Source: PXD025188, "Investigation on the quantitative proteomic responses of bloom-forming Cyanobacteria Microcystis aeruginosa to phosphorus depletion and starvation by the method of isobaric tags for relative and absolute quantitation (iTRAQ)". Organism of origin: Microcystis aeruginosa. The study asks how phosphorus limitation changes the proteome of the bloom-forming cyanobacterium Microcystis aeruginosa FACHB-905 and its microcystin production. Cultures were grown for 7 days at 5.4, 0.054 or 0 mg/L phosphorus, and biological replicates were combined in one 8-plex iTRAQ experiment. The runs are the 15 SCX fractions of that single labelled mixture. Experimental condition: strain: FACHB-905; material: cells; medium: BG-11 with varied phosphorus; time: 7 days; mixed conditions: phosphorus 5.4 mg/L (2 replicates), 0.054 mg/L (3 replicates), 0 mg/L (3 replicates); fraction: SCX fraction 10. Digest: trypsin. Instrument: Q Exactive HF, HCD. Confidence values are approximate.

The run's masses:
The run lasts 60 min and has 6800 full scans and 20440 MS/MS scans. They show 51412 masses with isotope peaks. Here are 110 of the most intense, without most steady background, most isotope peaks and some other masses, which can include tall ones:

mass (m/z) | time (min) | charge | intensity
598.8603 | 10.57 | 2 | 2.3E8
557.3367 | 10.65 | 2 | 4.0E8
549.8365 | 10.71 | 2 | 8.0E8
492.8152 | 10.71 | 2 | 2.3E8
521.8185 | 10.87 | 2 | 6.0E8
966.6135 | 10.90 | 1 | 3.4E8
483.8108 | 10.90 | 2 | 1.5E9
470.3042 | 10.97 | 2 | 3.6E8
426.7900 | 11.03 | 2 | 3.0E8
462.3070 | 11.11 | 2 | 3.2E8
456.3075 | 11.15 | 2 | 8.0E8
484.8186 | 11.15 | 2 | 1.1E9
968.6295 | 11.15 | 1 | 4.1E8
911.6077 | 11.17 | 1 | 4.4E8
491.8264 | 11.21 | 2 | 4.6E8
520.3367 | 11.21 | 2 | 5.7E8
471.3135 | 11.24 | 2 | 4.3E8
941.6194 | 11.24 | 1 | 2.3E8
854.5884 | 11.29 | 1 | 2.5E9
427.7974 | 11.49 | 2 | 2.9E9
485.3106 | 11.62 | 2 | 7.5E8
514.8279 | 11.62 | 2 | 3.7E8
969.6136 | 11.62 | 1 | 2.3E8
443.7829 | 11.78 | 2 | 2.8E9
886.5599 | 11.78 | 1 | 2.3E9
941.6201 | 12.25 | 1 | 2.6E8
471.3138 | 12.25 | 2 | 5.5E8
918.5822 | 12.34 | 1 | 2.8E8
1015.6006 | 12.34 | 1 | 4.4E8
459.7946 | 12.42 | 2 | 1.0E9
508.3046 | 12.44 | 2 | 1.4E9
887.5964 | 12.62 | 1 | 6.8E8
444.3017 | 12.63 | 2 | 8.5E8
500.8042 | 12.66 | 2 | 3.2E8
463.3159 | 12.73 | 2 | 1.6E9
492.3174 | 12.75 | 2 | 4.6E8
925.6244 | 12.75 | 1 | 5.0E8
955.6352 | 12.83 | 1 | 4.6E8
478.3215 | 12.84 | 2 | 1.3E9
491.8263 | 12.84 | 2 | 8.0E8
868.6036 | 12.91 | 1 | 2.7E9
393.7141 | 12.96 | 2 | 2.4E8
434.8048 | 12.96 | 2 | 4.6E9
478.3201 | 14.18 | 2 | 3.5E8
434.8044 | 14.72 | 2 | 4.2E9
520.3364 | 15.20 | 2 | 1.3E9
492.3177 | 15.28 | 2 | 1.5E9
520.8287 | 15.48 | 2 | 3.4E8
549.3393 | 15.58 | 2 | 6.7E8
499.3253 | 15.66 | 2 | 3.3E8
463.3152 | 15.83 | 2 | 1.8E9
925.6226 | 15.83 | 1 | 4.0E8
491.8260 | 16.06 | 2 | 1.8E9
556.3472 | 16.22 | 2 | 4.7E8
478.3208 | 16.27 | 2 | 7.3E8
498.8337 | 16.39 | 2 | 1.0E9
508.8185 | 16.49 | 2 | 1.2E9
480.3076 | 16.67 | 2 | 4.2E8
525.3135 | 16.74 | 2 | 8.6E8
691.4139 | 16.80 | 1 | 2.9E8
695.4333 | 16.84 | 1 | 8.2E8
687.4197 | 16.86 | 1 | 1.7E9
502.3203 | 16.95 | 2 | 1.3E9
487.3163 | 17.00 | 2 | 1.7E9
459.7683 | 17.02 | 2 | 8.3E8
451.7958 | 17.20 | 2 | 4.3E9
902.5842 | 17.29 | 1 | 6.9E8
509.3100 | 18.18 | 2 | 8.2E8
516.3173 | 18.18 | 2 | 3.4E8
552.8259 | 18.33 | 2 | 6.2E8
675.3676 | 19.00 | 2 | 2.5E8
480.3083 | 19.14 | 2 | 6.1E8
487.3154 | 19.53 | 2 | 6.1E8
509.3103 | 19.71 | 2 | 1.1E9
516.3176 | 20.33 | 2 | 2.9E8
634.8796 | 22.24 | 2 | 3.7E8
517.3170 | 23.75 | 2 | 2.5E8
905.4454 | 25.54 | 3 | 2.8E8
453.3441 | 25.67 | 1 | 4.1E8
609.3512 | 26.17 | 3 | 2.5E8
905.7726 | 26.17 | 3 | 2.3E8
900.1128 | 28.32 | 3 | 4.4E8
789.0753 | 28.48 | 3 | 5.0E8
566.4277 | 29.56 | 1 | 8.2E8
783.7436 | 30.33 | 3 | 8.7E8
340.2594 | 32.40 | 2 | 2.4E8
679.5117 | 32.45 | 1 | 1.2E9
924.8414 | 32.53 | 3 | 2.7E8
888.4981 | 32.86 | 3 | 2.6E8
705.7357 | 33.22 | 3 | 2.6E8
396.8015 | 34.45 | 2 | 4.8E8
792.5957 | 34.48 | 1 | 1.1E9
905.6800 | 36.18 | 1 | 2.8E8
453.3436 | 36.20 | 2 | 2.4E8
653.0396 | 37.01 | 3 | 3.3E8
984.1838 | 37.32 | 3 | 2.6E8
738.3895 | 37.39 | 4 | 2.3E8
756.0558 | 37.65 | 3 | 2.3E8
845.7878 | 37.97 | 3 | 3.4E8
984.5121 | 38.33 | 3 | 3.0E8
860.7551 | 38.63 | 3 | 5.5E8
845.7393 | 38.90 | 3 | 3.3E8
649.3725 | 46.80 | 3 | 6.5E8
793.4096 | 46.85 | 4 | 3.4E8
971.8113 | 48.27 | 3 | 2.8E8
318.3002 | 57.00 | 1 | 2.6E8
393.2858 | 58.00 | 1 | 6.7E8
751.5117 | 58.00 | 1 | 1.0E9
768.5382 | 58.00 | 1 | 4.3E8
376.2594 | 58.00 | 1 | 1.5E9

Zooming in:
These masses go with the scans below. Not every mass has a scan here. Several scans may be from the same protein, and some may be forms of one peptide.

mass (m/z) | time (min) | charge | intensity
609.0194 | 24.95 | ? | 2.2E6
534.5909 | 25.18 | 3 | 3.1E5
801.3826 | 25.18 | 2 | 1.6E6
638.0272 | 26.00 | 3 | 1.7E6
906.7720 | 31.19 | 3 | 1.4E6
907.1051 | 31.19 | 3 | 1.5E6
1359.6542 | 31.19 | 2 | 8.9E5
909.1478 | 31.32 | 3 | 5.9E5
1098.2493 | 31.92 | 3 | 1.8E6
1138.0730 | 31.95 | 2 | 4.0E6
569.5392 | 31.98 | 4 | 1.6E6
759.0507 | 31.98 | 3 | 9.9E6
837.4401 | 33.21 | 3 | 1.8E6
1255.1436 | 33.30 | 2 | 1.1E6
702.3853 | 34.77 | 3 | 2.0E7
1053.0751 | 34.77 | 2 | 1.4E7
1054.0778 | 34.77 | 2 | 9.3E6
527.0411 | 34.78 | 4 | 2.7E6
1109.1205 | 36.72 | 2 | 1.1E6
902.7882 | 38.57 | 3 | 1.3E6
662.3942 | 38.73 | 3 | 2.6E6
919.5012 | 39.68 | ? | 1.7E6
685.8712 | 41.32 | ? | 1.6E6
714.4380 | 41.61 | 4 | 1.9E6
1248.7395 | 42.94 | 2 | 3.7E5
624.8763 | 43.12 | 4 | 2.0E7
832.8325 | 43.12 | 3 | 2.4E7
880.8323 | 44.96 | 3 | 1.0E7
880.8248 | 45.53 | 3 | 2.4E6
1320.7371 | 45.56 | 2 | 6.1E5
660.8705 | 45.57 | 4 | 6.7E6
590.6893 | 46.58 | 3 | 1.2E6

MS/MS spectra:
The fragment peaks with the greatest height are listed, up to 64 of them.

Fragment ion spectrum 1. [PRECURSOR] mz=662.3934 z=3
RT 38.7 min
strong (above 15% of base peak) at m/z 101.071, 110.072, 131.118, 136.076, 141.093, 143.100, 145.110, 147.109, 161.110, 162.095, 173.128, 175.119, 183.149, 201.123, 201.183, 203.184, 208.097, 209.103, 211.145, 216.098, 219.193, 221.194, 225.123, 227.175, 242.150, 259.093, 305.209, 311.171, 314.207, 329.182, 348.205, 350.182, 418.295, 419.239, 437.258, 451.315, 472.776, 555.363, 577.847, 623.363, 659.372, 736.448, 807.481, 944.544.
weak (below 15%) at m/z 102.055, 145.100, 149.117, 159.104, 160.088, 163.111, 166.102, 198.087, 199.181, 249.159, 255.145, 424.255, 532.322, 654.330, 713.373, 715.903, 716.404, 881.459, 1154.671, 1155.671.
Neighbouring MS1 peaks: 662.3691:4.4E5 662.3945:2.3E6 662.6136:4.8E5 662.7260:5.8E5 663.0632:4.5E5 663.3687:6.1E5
Matches:
1. IQSLLLYPLHAIGDK(itraq8) (99%)
Source protein: Long-chain-fatty-acid CoA ligase (MAE_58850, B0JIZ9)
Fragment assignments:
- 451.315: y1
- 623.363: y3
- 736.448: y4
- 807.481: y5
- 944.544: y6
- 472.776: y6++
- 1154.671: y8
- 577.847: y8++
- 659.372: y9++
- 242.150: b2
- 329.182: b3
- 225.123: b2-NH3
- 311.171: b3-H2O
- 424.255: b4-H2O
- 314.207: int. SLL
- 419.239: int. PLHA
- 532.322: int. PLHAI
- 101.071: Imm-Q
- 110.072: Imm-H
- 136.076: Imm-Y
- 305.209: cleaved tag
- 1155.671: y8 iso1

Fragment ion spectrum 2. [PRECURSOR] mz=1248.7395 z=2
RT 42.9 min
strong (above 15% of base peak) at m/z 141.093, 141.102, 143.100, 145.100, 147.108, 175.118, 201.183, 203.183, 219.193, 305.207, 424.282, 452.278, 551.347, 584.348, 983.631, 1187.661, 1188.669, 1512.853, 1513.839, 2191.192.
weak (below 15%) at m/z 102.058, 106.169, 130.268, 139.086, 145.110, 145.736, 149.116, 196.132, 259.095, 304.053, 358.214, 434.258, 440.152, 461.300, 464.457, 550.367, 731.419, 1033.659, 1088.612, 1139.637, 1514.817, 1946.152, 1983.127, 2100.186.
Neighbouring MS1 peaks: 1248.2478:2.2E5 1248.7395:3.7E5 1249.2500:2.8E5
Matches:
1. (itraq8)-FVK(itraq8)PLDTELIFPLAQR via the M+1 peak (90%)
Source protein: 1-deoxy-D-xylulose-5-phosphate synthase (dxs, B0JL88)
Fragment assignments:
- 175.118: y1
- 584.348: y5
- 731.419: y6
- 1187.661: y10
- 1512.853: y13
- 452.278: b1
- 551.347: b2
- 983.631: b3
- 424.282: a1
- 1188.669: y10 iso1

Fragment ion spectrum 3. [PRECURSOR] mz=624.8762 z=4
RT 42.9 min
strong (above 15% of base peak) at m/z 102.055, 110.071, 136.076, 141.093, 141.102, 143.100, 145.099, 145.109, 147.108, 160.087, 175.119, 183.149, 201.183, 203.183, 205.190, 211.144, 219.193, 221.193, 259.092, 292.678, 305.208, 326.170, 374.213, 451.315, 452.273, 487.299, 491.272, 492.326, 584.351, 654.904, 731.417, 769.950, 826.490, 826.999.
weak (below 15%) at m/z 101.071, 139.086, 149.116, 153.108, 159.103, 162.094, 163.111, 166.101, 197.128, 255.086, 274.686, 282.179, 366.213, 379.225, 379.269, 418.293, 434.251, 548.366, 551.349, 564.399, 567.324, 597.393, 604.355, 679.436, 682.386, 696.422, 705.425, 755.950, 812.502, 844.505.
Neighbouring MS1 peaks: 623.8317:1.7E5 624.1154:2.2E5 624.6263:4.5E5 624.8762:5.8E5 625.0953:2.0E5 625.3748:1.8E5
Matches:
1. (itraq8)-FVK(itraq8)PLDTELIFPLAQR via the M+1 peak (99%)
Source protein: 1-deoxy-D-xylulose-5-phosphate synthase (dxs, B0JL88)
Fragment assignments:
- 175.119: y1
- 374.213: y3
- 487.299: y4
- 584.351: y5
- 292.678: y5++
- 731.417: y6
- 366.213: y6++
- 844.505: y7
- 452.273: b1
- 551.349: b2
- 492.326: b3++
- 597.393: b5++
- 654.904: b6++
- 705.425: b7++
- 769.950: b8++
- 826.490: b9++
- 567.324: y5-NH3
- 696.422: b7-H2O++
- 183.149: int. PL-CO
- 211.144: int. PL
- 282.179: int. PLA
- 326.170: int. PLD
- 101.071: Imm-Q
- 102.055: Imm-E

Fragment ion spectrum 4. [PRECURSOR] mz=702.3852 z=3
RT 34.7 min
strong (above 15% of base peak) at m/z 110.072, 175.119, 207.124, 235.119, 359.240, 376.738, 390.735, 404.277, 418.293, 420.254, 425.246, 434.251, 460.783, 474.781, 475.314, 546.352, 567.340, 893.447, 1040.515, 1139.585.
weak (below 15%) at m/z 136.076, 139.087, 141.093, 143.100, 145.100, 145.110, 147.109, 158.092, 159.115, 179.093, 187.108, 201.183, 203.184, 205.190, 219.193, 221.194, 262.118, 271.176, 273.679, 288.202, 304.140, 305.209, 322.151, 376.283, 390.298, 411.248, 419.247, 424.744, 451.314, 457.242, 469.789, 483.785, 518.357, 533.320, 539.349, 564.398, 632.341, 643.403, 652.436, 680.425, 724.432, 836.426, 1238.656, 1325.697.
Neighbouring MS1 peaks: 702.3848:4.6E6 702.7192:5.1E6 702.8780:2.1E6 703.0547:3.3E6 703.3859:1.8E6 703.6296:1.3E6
Matches:
1. (itraq8)-IGAPHSVVFGGFSADALR (99%)
Source protein: Acetyl-coenzyme A synthetase (acsA, B0JJ36)
Fragment assignments:
- 175.119: y1
- 288.202: y2
- 359.240: y3
- 632.341: y6
- 836.426: y8
- 893.447: y9
- 1040.515: y10
- 1139.585: y11
- 1238.656: y12
- 1325.697: y13
- 418.293: b1
- 475.314: b2
- 546.352: b3
- 643.403: b4
- 390.735: b5++
- 434.251: b6++
- 483.785: b7++
- 533.320: b8++
- 158.092: y1-NH3
- 271.176: y2-NH3
- 457.242: y4-NH3
- 425.246: b6-H2O++
- 474.781: b7-H2O++
- 390.298: a1
- 518.357: a3
- 187.108: int. SV
- 207.124: int. PH-CO
- 235.119: int. PH
- 262.118: int. FGG
- 304.140: int. PHS-H2O
- 322.151: int. PHS
- 110.072: Imm-H

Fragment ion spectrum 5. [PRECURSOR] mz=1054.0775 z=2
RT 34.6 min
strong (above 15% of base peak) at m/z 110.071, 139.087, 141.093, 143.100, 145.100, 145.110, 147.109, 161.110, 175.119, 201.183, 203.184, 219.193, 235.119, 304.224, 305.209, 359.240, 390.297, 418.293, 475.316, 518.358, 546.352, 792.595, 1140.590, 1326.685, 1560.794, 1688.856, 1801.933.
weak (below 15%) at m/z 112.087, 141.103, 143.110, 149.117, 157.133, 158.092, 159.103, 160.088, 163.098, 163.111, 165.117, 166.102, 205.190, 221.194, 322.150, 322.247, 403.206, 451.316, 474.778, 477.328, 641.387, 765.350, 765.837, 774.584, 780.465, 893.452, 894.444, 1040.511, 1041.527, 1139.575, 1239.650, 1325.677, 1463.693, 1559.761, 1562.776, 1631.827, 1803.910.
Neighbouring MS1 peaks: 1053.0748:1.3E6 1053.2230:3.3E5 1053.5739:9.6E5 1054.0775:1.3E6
Matches:
1. (itraq8)-IGAPHSVVFGGFSADALR via the M+2 peak (99%)
Source protein: Acetyl-coenzyme A synthetase (acsA, B0JJ36)
Fragment assignments:
- 175.119: y1
- 359.240: y3
- 893.452: y9
- 1040.511: y10
- 1139.575: y11
- 1325.677: y13
- 418.293: b1
- 475.316: b2
- 546.352: b3
- 780.465: b5
- 158.092: y1-NH3
- 390.297: a1
- 518.358: a3
- 235.119: int. PH
- 322.150: int. PHS
- 110.071: Imm-H
- 112.087: Imm-R-NH3
- 305.209: cleaved tag
- 1326.685: y13 iso1

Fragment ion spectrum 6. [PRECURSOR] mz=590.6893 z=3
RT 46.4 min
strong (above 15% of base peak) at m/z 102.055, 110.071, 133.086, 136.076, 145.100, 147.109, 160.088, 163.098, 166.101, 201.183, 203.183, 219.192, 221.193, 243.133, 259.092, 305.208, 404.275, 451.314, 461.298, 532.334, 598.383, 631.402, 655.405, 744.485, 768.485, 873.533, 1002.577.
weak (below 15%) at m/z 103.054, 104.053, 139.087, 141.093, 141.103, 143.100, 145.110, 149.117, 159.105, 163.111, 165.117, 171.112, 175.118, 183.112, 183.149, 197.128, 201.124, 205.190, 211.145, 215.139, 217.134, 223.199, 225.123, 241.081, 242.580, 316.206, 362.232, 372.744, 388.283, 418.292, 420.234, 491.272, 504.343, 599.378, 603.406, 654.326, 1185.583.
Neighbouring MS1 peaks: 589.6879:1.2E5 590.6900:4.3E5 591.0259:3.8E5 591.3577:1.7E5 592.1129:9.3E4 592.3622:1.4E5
Matches:
1. (itraq8)-VGAVIEELGFK(itraq8) (99%)
Source protein: 1-deoxy-D-xylulose-5-phosphate synthase (dxs, B0JL88)
Fragment assignments:
- 451.314: y1
- 598.383: y2
- 655.405: y3
- 768.485: y4
- 404.275: b1
- 461.298: b2
- 532.334: b3
- 631.402: b4
- 744.485: b5
- 873.533: b6
- 1002.577: b7
- 504.343: a3
- 603.406: a4
- 171.112: int. AV
- 215.139: int. IE-CO
- 225.123: int. IE-H2O
- 241.081: int. EE-H2O
- 243.133: int. IE
- 259.092: int. EE
- 102.055: Imm-E
- 305.208: cleaved tag

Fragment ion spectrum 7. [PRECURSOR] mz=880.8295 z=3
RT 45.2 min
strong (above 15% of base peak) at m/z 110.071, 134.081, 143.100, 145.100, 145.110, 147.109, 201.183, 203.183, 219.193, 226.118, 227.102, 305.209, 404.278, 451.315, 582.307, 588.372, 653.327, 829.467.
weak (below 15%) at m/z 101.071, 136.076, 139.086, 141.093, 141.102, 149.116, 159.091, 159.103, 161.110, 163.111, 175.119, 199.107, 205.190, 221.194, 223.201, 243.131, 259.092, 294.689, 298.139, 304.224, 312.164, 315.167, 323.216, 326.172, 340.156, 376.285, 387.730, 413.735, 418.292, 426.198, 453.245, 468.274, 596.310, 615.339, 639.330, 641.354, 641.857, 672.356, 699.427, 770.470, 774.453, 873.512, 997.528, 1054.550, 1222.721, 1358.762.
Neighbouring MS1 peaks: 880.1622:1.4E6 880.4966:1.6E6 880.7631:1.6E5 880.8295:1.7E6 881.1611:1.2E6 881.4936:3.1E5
Matches:
1. (itraq8)-YFGPIDGHNIPELIATFK(itraq8) (99%)
Source protein: 1-deoxy-D-xylulose-5-phosphate synthase (dxs, B0JL88)
Fragment assignments:
- 451.315: y1
- 699.427: y3
- 770.470: y4
- 1222.721: y8
- 468.274: b1
- 615.339: b2
- 672.356: b3
- 997.528: b6
- 1054.550: b7
- 596.310: b8++
- 653.327: b9++
- 326.172: int. PID
- 110.071: Imm-H
- 136.076: Imm-Y
- 305.209: cleaved tag

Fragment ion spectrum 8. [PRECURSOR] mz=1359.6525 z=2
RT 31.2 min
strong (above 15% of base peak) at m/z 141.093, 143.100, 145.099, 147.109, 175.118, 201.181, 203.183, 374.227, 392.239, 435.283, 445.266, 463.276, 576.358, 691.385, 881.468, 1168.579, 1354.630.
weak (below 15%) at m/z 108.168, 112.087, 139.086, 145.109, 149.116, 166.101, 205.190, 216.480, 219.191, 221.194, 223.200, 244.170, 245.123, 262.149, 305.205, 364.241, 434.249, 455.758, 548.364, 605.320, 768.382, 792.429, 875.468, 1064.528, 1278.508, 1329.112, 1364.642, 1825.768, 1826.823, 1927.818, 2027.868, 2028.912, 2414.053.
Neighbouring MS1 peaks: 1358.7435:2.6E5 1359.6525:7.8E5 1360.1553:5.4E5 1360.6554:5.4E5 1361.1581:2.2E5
Matches:
1. (itraq8)-SAIDTTGNQGDADTADLYTEISR (99%)
Source protein: DNA-binding ferritin-like protein (MAE_62840, B0JLA7)
Fragment assignments:
- 175.118: y1
- 262.149: y2
- 605.320: y5
- 768.382: y6
- 881.468: y7
- 1168.579: y10
- 1354.630: y12
- 2027.868: y19
- 392.239: b1
- 463.276: b2
- 576.358: b3
- 691.385: b4
- 792.429: b5
- 1064.528: b8
- 1364.642: b11
- 245.123: y2-NH3
- 445.266: b2-H2O
- 875.468: b6-H2O
- 364.241: a1
- 435.283: a2
- 548.364: a3
- 112.087: Imm-R-NH3

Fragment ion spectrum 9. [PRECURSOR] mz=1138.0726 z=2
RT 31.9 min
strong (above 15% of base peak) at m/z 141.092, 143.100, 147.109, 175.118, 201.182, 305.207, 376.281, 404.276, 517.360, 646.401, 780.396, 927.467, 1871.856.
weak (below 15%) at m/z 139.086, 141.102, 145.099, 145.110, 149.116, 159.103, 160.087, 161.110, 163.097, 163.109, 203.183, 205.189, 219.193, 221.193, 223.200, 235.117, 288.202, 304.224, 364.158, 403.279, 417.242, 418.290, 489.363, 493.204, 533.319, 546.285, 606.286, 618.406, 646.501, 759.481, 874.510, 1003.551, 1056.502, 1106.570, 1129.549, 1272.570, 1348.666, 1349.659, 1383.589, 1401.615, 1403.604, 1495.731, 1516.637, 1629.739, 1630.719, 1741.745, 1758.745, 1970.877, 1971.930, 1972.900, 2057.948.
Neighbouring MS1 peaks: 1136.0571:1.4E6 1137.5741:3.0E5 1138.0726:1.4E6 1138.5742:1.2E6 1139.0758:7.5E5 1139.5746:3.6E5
Matches:
1. (itraq8)-VIEIDESEEFPHEEIR (99%)
Source protein: Isovaleryl-CoA dehydrogenase (MAE_22970, B0JGB4)
Fragment assignments:
- 175.118: y1
- 288.202: y2
- 417.242: y3
- 546.285: y4
- 780.396: y6
- 927.467: y7
- 1056.502: y8
- 1272.570: y10
- 1401.615: y11
- 1516.637: y12
- 1629.739: y13
- 1758.745: y14
- 1871.856: y15
- 404.276: b1
- 517.360: b2
- 646.401: b3
- 759.481: b4
- 874.510: b5
- 1003.551: b6
- 1348.666: b9
- 1495.731: b10
- 1383.589: y11-H2O
- 1741.745: y14-NH3
- 376.281: a1
- 489.363: a2
- 618.406: a3
- 1129.549: precursor-NH3++
- 235.117: int. PH
- 364.158: int. PHE
- 606.286: int. PHEEI
- 305.207: cleaved tag

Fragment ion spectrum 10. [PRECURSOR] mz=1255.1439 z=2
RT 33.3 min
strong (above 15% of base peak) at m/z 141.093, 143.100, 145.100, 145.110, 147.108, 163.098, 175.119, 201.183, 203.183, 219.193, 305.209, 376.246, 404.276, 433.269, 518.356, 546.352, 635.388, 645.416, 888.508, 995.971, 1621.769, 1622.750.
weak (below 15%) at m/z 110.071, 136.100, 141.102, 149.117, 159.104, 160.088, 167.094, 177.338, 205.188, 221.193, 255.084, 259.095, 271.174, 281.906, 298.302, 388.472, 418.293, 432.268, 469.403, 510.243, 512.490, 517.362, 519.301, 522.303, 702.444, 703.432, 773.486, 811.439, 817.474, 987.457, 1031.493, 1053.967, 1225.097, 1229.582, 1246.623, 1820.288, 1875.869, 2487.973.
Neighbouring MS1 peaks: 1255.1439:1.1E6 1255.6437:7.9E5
Matches:
1. (itraq8)-AGIVGADGPTHQGMYDIAYLR (99%)
Source protein: 1-deoxy-D-xylulose-5-phosphate synthase (dxs, B0JL88)
Fragment assignments:
- 175.119: y1
- 522.303: y4
- 635.388: y5
- 1229.582: y10
- 1621.769: y14
- 376.246: b1
- 433.269: b2
- 546.352: b3
- 645.416: b4
- 702.444: b5
- 773.486: b6
- 888.508: b7
- 271.174: y2-NH3
- 518.356: a3
- 1246.623: precursor-NH3++
- 110.071: Imm-H

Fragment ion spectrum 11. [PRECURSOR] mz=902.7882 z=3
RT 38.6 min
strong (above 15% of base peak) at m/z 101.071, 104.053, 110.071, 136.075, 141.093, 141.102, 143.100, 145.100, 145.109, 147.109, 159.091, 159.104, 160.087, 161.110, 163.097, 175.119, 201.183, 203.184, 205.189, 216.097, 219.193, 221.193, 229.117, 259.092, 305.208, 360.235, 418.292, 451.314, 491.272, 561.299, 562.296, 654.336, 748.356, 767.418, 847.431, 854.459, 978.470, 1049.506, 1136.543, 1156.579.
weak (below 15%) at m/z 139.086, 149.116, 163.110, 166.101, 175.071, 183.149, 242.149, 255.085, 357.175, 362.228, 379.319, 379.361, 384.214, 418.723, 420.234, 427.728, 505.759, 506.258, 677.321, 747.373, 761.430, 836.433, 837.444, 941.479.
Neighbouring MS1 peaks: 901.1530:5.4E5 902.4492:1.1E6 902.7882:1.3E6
Matches: not identified

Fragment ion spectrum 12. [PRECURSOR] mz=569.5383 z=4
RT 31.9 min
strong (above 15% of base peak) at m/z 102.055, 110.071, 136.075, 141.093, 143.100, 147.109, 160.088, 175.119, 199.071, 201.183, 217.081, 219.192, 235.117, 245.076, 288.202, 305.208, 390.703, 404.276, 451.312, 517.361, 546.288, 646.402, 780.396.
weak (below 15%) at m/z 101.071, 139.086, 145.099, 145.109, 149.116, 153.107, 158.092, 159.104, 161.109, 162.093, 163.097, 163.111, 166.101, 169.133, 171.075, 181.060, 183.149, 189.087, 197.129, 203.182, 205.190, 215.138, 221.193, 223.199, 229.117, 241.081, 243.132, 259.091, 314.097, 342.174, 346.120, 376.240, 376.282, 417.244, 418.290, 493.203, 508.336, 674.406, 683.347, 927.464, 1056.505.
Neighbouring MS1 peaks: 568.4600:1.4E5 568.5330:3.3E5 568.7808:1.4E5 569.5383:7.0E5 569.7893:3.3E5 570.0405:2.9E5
Same neutral mass as scan 9, at another charge and at about the same time. Shared peaks include scan 9's b3, y1, y2, y3, y4, y6, y7 and y8.
Matches:
1. (itraq8)-VIEIDESEEFPHEEIR (99%)
Source protein: Isovaleryl-CoA dehydrogenase (MAE_22970, B0JGB4)
Fragment assignments:
- 175.119: y1
- 288.202: y2
- 417.244: y3
- 546.288: y4
- 683.347: y5
- 342.174: y5++
- 780.396: y6
- 390.703: y6++
- 927.464: y7
- 1056.505: y8
- 404.276: b1
- 517.361: b2
- 646.402: b3
- 158.092: y1-NH3
- 376.282: a1
- 189.087: int. ES-CO
- 199.071: int. ES-H2O
- 215.138: int. IE-CO
- 217.081: int. ES
- 229.117: int. ID
- 235.117: int. PH
- 241.081: int. EE-H2O
- 243.132: int. IE
- 245.076: int. DE
- 259.091: int. EE
- 346.120: int. ESE
- 493.203: int. PHEE
- 102.055: Imm-E
- 110.071: Imm-H

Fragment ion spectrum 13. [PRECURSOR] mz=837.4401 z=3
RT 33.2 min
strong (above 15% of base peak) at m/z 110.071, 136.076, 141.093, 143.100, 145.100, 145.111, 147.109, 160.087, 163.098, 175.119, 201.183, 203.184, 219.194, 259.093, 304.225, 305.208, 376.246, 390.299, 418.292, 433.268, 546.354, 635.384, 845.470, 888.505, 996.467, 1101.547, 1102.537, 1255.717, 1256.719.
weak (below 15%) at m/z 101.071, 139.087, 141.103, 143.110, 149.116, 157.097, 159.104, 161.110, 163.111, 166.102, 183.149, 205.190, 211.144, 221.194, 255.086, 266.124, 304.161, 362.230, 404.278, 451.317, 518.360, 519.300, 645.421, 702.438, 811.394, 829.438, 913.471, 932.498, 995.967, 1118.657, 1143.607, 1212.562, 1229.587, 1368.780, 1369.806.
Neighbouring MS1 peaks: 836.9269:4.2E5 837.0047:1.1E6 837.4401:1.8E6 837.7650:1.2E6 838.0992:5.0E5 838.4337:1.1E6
Matches:
1. (itraq8)-AGIVGADGPTHQGMYDIAYLR via the M+1 peak (90%)
Source protein: 1-deoxy-D-xylulose-5-phosphate synthase (dxs, B0JL88)
Fragment assignments:
- 175.119: y1
- 635.384: y5
- 913.471: y7
- 1101.547: y9
- 1229.587: y10
- 811.394: y14++
- 376.246: b1
- 433.268: b2
- 546.354: b3
- 645.421: b4
- 702.438: b5
- 888.505: b7
- 1143.607: b10
- 1212.562: y10-NH3
- 1102.537: b19-H2O++
- 518.360: a3
- 101.071: Imm-Q
- 110.071: Imm-H
- 136.076: Imm-Y
- 305.208: cleaved tag

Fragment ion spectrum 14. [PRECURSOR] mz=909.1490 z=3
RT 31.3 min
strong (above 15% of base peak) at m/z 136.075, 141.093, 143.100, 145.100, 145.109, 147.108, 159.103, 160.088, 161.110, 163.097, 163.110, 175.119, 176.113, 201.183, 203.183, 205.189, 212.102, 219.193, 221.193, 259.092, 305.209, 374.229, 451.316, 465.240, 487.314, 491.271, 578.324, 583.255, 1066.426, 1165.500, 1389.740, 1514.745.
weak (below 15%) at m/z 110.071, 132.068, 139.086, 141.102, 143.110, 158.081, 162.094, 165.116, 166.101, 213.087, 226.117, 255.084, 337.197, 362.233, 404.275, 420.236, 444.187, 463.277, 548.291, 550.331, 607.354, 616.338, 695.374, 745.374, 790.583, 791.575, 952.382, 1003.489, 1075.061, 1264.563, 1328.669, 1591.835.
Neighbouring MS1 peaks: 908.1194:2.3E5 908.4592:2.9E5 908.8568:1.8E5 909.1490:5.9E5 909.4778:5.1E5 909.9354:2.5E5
Matches:
1. (itraq8)-C(cam)IPNMTIMAPK(itraq8)DEAELQR (90%)
Source protein: 1-deoxy-D-xylulose-5-phosphate synthase (dxs, B0JL88)
Fragment assignments:
- 175.119: y1
- 616.338: y5
- 745.374: y6
- 1389.740: y9
- 695.374: y9++
- 1591.835: y11
- 465.240: b1
- 578.324: b2
- 1003.489: b6-H2O
- 550.331: a2
- 305.209: cleaved tag

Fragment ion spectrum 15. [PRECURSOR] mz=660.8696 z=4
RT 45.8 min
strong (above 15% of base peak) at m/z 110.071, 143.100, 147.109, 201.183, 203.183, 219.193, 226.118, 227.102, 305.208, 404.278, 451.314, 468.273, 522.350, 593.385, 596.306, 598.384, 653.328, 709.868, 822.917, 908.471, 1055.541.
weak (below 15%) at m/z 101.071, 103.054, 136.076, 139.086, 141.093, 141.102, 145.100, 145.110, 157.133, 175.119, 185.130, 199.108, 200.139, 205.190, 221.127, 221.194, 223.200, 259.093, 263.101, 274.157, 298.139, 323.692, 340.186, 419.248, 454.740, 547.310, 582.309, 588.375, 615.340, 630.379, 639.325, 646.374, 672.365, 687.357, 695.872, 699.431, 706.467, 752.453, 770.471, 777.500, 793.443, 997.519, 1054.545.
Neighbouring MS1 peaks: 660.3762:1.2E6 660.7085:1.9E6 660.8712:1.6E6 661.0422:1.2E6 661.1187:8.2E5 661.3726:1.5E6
Same neutral mass as scan 7, in a different charge state. Shared peaks include scan 7's b3, b6, b7, b8++, b9++, y1, y3 and y4.
Matches:
1. (itraq8)-YFGPIDGHNIPELIATFK(itraq8) (99%)
Source protein: 1-deoxy-D-xylulose-5-phosphate synthase (dxs, B0JL88)
Fragment assignments:
- 451.314: y1
- 598.384: y2
- 699.431: y3
- 770.471: y4
- 468.273: b1
- 615.340: b2
- 672.365: b3
- 997.519: b6
- 1054.545: b7
- 596.306: b8++
- 653.328: b9++
- 709.868: b10++
- 822.917: b12++
- 752.453: y4-H2O
- 340.186: int. IPE
- 110.071: Imm-H
- 136.076: Imm-Y

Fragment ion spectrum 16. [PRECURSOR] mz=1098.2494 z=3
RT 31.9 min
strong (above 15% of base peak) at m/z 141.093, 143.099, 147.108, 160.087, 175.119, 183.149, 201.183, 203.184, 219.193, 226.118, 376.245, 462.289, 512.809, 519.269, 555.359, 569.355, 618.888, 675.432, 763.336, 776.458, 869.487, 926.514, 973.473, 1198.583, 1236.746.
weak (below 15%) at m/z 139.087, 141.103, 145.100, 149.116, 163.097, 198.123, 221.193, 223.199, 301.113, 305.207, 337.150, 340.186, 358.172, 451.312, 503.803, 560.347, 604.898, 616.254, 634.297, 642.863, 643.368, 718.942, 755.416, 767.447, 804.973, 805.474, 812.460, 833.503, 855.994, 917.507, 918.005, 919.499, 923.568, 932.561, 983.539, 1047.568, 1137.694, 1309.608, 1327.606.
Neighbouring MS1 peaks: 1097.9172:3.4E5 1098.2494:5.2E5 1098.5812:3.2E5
Matches:
1. (itraq8)-AK(itraq8)DTIVLSN(deam)GENIEPQPIEDAC(cam)LR via the M+1 peak (90%)
Source protein: Long-chain-fatty-acid CoA ligase (MAE_58850, B0JIZ9)
Fragment assignments:
- 175.119: y1
- 519.269: y4
- 634.297: y5
- 763.336: y6
- 973.473: y8
- 1198.583: y10
- 1327.606: y11
- 376.245: b1
- 923.568: b3
- 462.289: b3++
- 512.809: b4++
- 1137.694: b5
- 569.355: b5++
- 1236.746: b6
- 618.888: b6++
- 675.432: b7++
- 718.942: b8++
- 776.458: b9++
- 804.973: b10++
- 869.487: b11++
- 926.514: b12++
- 1047.568: b14++
- 1309.608: y11-H2O
- 503.803: b4-H2O++
- 560.347: b5-H2O++
- 767.447: b9-H2O++
- 917.507: b12-H2O++
- 918.005: b12-NH3++
- 198.123: int. PQ-CO
- 226.118: int. PQ
- 301.113: int. GEN
- 340.186: int. IEP
- 805.474: b10++ iso1

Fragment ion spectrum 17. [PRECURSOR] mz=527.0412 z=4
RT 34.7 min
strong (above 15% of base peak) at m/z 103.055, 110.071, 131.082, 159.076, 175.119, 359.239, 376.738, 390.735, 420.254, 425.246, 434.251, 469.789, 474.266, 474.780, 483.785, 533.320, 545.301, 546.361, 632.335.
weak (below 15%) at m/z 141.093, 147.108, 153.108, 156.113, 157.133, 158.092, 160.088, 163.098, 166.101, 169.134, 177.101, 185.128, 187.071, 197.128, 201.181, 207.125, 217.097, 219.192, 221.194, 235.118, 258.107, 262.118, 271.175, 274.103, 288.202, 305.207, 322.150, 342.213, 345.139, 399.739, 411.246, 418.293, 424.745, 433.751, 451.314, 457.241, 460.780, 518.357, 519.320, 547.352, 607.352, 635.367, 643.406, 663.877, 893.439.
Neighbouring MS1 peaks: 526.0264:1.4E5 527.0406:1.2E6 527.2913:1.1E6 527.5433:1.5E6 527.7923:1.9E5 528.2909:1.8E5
The same neutral mass as scan 4, in a different charge state and at about the same time. Shared peaks include that scan's b6++, b7++, b8++, y1, y2, y3, y6 and y9.
Matches:
1. (itraq8)-IGAPHSVVFGGFSADALR (99%)
Source protein: Acetyl-coenzyme A synthetase (acsA, B0JJ36)
Fragment assignments:
- 175.119: y1
- 288.202: y2
- 359.239: y3
- 474.266: y4
- 545.301: y5
- 632.335: y6
- 893.439: y9
- 418.293: b1
- 546.361: b3
- 643.406: b4
- 390.735: b5++
- 434.251: b6++
- 483.785: b7++
- 533.320: b8++
- 635.367: b10++
- 663.877: b11++
- 158.092: y1-NH3
- 271.175: y2-NH3
- 342.213: y3-NH3
- 457.241: y4-NH3
- 425.246: b6-H2O++
- 474.780: b7-H2O++
- 518.357: a3
- 131.082: int. SA-CO
- 157.133: int. AL-CO
- 159.076: int. SA
- 185.128: int. AL
- 187.071: int. AD
- 207.125: int. PH-CO
- 235.118: int. PH
- 258.107: int. ADA
- 262.118: int. FGG
- 274.103: int. SAD
- 322.150: int. PHS
- 345.139: int. SADA
- 110.071: Imm-H

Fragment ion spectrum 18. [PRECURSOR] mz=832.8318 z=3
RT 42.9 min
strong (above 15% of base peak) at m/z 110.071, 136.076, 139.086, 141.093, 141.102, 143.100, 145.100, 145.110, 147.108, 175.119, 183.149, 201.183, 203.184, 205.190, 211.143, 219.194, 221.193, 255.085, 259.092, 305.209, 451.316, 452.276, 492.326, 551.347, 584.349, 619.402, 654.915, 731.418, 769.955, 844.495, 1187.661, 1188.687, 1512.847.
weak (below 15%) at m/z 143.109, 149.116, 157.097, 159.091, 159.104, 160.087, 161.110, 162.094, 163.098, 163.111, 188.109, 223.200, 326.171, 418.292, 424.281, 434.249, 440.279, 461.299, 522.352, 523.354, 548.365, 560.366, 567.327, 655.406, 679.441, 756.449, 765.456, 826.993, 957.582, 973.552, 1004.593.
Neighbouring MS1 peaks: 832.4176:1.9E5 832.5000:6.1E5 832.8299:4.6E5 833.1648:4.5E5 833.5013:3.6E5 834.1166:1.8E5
Matches:
1. (itraq8)-FVK(itraq8)PLDTELIFPLAQR via the M+1 peak (99%)
Source protein: 1-deoxy-D-xylulose-5-phosphate synthase (dxs, B0JL88)
Fragment assignments:
- 175.119: y1
- 584.349: y5
- 731.418: y6
- 844.495: y7
- 957.582: y8
- 1187.661: y10
- 1512.847: y13
- 452.276: b1
- 551.347: b2
- 492.326: b3++
- 654.915: b6++
- 769.955: b8++
- 567.327: y5-NH3
- 424.281: a1
- 523.354: a2
- 326.171: int. PLD
- 305.209: cleaved tag

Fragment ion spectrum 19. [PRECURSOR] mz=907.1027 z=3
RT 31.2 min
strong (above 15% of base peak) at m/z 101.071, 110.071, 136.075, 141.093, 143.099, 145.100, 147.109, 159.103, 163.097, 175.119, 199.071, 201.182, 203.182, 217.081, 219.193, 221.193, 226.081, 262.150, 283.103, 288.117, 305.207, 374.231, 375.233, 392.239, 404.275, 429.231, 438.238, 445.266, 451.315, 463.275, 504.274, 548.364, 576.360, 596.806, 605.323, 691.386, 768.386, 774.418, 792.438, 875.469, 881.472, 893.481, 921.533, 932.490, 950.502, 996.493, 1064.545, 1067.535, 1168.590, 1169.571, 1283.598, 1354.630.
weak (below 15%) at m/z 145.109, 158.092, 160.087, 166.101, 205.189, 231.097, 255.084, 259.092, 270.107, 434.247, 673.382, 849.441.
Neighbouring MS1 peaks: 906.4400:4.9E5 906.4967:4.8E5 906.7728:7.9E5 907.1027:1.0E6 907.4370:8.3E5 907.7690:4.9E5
Matches:
1. (itraq8)-SAIDTTGNQGDADTADLYTEISR via the M+1 peak (99%)
Source protein: DNA-binding ferritin-like protein (MAE_62840, B0JLA7)
Fragment assignments:
- 175.119: y1
- 262.150: y2
- 375.233: y3
- 504.274: y4
- 605.323: y5
- 768.386: y6
- 881.472: y7
- 996.493: y8
- 1067.535: y9
- 1168.590: y10
- 1283.598: y11
- 1354.630: y12
- 392.239: b1
- 463.275: b2
- 576.360: b3
- 691.386: b4
- 792.438: b5
- 893.481: b6
- 950.502: b7
- 1064.545: b8
- 158.092: y1-NH3
- 445.266: b2-H2O
- 673.382: b4-H2O
- 774.418: b5-H2O
- 875.469: b6-H2O
- 932.490: b7-H2O
- 548.364: a3
- 199.071: int. DT-H2O
- 217.081: int. DT
- 231.097: int. TE
- 270.107: int. ADT-H2O
- 288.117: int. ADT
- 101.071: Imm-Q
- 136.075: Imm-Y

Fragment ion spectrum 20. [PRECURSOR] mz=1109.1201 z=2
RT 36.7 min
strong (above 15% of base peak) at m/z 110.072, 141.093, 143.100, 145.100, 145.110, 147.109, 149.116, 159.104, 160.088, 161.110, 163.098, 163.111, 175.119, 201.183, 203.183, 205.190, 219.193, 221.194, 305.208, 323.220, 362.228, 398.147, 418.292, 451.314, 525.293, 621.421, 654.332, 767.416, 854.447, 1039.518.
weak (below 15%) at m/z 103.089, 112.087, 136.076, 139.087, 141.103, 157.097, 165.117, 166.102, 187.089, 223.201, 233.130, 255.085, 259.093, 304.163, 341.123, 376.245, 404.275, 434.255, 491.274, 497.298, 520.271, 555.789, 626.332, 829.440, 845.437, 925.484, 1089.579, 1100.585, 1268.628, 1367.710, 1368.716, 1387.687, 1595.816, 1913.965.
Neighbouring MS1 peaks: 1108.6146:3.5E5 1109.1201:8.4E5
Matches:
1. (itraq8)-GYQ(deam)LSANASAVLDGIK(itraq8) via the M+1 peak (90%)
Source protein: Water-soluble carotenoid protein (MAE_18910, B0JWN3)
Fragment assignments:
- 451.314: y1
- 621.421: y3
- 362.228: b1
- 525.293: b2
- 654.332: b3
- 767.416: b4
- 854.447: b5
- 925.484: b6
- 1039.518: b7
- 1268.628: b10
- 1367.710: b11
- 1595.816: b13
- 497.298: a2
- 626.332: a3
- 136.076: Imm-Y
- 305.208: cleaved tag
- 1368.716: b11 iso1

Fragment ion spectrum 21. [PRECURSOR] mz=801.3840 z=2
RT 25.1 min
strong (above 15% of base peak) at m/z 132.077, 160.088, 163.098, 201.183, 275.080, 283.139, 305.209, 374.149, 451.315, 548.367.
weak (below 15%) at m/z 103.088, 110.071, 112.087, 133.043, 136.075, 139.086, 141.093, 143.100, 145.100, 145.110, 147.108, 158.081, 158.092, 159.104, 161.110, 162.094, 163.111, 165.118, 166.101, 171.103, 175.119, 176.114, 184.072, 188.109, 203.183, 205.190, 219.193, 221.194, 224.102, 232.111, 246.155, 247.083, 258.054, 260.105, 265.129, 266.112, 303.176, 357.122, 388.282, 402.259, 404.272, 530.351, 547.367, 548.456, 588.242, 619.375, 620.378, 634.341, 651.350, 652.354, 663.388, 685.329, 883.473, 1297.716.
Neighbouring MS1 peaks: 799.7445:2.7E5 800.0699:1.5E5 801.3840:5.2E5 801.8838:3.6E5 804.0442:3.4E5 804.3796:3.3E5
Matches:
1. NC(cam)VVDMGYDPK(itraq8) (99%)
Source protein: Water-soluble carotenoid protein (MAE_18910, B0JWN3)
Fragment assignments:
- 451.315: y1
- 548.367: y2
- 663.388: y3
- 883.473: y5
- 275.080: b2
- 374.149: b3
- 588.242: b5
- 258.054: b2-NH3
- 357.122: b3-NH3
- 247.083: a2
- 133.043: Imm-C(cam)
- 136.075: Imm-Y
- 305.209: cleaved tag

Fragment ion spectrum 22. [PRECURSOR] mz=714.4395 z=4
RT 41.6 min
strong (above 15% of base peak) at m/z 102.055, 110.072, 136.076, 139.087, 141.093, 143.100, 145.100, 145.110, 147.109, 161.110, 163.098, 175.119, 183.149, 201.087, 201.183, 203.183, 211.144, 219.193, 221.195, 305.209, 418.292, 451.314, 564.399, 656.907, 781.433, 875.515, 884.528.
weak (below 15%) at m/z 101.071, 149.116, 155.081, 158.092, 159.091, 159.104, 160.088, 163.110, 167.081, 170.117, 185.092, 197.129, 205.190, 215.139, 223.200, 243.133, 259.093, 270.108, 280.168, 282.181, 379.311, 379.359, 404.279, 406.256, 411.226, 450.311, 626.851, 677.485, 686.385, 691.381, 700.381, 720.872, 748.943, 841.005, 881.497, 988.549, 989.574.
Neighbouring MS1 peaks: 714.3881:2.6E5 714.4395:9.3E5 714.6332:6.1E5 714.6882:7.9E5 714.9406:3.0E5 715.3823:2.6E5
Matches:
1. (itraq8)-TFIDVK(itraq8)PSIASPIAELIK(itraq8) (99%)
Source protein: Glutamine amidotransferase, class-II (MAE_59340, B0JJ48)
Fragment assignments:
- 451.314: y1
- 564.399: y2
- 677.485: y3
- 406.256: b1
- 781.433: b4
- 656.907: b6++
- 748.943: b8++
- 841.005: b10++
- 884.528: b11++
- 989.574: b13++
- 875.515: b11-H2O++
- 282.181: int. PIA
- 102.055: Imm-E
- 305.209: cleaved tag

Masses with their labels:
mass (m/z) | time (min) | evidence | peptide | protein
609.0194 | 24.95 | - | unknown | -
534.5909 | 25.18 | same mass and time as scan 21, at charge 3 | NC(cam)VVDMGYDPK(itraq8) | Water-soluble carotenoid protein (B0JWN3)
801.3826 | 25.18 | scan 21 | NC(cam)VVDMGYDPK(itraq8) | Water-soluble carotenoid protein (B0JWN3)
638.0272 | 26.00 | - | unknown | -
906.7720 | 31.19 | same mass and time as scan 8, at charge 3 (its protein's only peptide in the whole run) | (itraq8)-SAIDTTGNQGDADTADLYTEISR | DNA-binding ferritin-like protein (B0JLA7) (rests on one peptide)
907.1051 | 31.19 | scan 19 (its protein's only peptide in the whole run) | (itraq8)-SAIDTTGNQGDADTADLYTEISR via the M+1 peak | DNA-binding ferritin-like protein (B0JLA7) (rests on one peptide)
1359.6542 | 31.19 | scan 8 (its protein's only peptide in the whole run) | (itraq8)-SAIDTTGNQGDADTADLYTEISR | DNA-binding ferritin-like protein (B0JLA7) (rests on one peptide)
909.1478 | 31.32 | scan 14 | (itraq8)-C(cam)IPNMTIMAPK(itraq8)DEAELQR | dxs
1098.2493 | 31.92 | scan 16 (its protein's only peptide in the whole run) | (itraq8)-AK(itraq8)DTIVLSN(deam)GENIEPQPIEDAC(cam)LR via the M+1 peak | Long-chain-fatty-acid CoA ligase (B0JIZ9) (rests on one peptide)
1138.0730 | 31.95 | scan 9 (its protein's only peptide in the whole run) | (itraq8)-VIEIDESEEFPHEEIR | Isovaleryl-CoA dehydrogenase (B0JGB4) (rests on one peptide)
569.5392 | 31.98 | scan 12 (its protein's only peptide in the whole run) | (itraq8)-VIEIDESEEFPHEEIR | Isovaleryl-CoA dehydrogenase (B0JGB4) (rests on one peptide)
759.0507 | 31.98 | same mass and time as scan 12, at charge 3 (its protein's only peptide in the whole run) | (itraq8)-VIEIDESEEFPHEEIR | Isovaleryl-CoA dehydrogenase (B0JGB4) (rests on one peptide)
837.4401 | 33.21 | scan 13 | (itraq8)-AGIVGADGPTHQGMYDIAYLR via the M+1 peak | dxs
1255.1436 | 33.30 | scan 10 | (itraq8)-AGIVGADGPTHQGMYDIAYLR | dxs
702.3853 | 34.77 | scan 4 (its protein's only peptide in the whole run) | (itraq8)-IGAPHSVVFGGFSADALR | acsA (rests on one peptide)
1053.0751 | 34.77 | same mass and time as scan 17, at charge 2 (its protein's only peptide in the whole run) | (itraq8)-IGAPHSVVFGGFSADALR | acsA (rests on one peptide)
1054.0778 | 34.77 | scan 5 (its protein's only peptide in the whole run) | (itraq8)-IGAPHSVVFGGFSADALR via the M+2 peak | acsA (rests on one peptide)
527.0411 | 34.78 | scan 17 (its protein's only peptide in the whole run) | (itraq8)-IGAPHSVVFGGFSADALR | acsA (rests on one peptide)
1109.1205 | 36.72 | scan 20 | (itraq8)-GYQ(deam)LSANASAVLDGIK(itraq8) via the M+1 peak | Water-soluble carotenoid protein (B0JWN3)
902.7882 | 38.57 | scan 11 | unknown | -
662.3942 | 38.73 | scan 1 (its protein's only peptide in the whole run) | IQSLLLYPLHAIGDK(itraq8) | Long-chain-fatty-acid CoA ligase (B0JIZ9) (rests on one peptide)
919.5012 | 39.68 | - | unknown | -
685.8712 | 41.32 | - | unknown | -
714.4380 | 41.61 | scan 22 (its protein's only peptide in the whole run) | (itraq8)-TFIDVK(itraq8)PSIASPIAELIK(itraq8) | Glutamine amidotransferase, class-II (B0JJ48) (rests on one peptide)
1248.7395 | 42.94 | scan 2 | (itraq8)-FVK(itraq8)PLDTELIFPLAQR via the M+1 peak | dxs
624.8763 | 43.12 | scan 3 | (itraq8)-FVK(itraq8)PLDTELIFPLAQR via the M+1 peak | dxs
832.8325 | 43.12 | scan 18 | (itraq8)-FVK(itraq8)PLDTELIFPLAQR via the M+1 peak | dxs
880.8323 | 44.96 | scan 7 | (itraq8)-YFGPIDGHNIPELIATFK(itraq8) | dxs
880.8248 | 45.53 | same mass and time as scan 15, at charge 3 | (itraq8)-YFGPIDGHNIPELIATFK(itraq8) | dxs
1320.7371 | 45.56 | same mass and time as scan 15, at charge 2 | (itraq8)-YFGPIDGHNIPELIATFK(itraq8) | dxs
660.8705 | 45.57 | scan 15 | (itraq8)-YFGPIDGHNIPELIATFK(itraq8) | dxs
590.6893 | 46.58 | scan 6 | (itraq8)-VGAVIEELGFK(itraq8) | dxs

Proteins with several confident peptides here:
- Scans 1 and 16: 2 peptides of Long-chain-fatty-acid CoA ligase (MAE_58850, B0JIZ9). These scans cover residues 334-348 and 489-512 of its 639 residues.
- Scans 2, 3, 6, 7, 10, 13, 14, 15 and 18: 5 peptides of 1-deoxy-D-xylulose-5-phosphate synthase (dxs, B0JL88). These scans cover residues 238-266, 421-459 and 541-556 of its 636 residues.
- Scans 20 and 21: 2 peptides of Water-soluble carotenoid protein (MAE_18910, B0JWN3). These scans cover residues 128-143 and 156-166 of its 320 residues.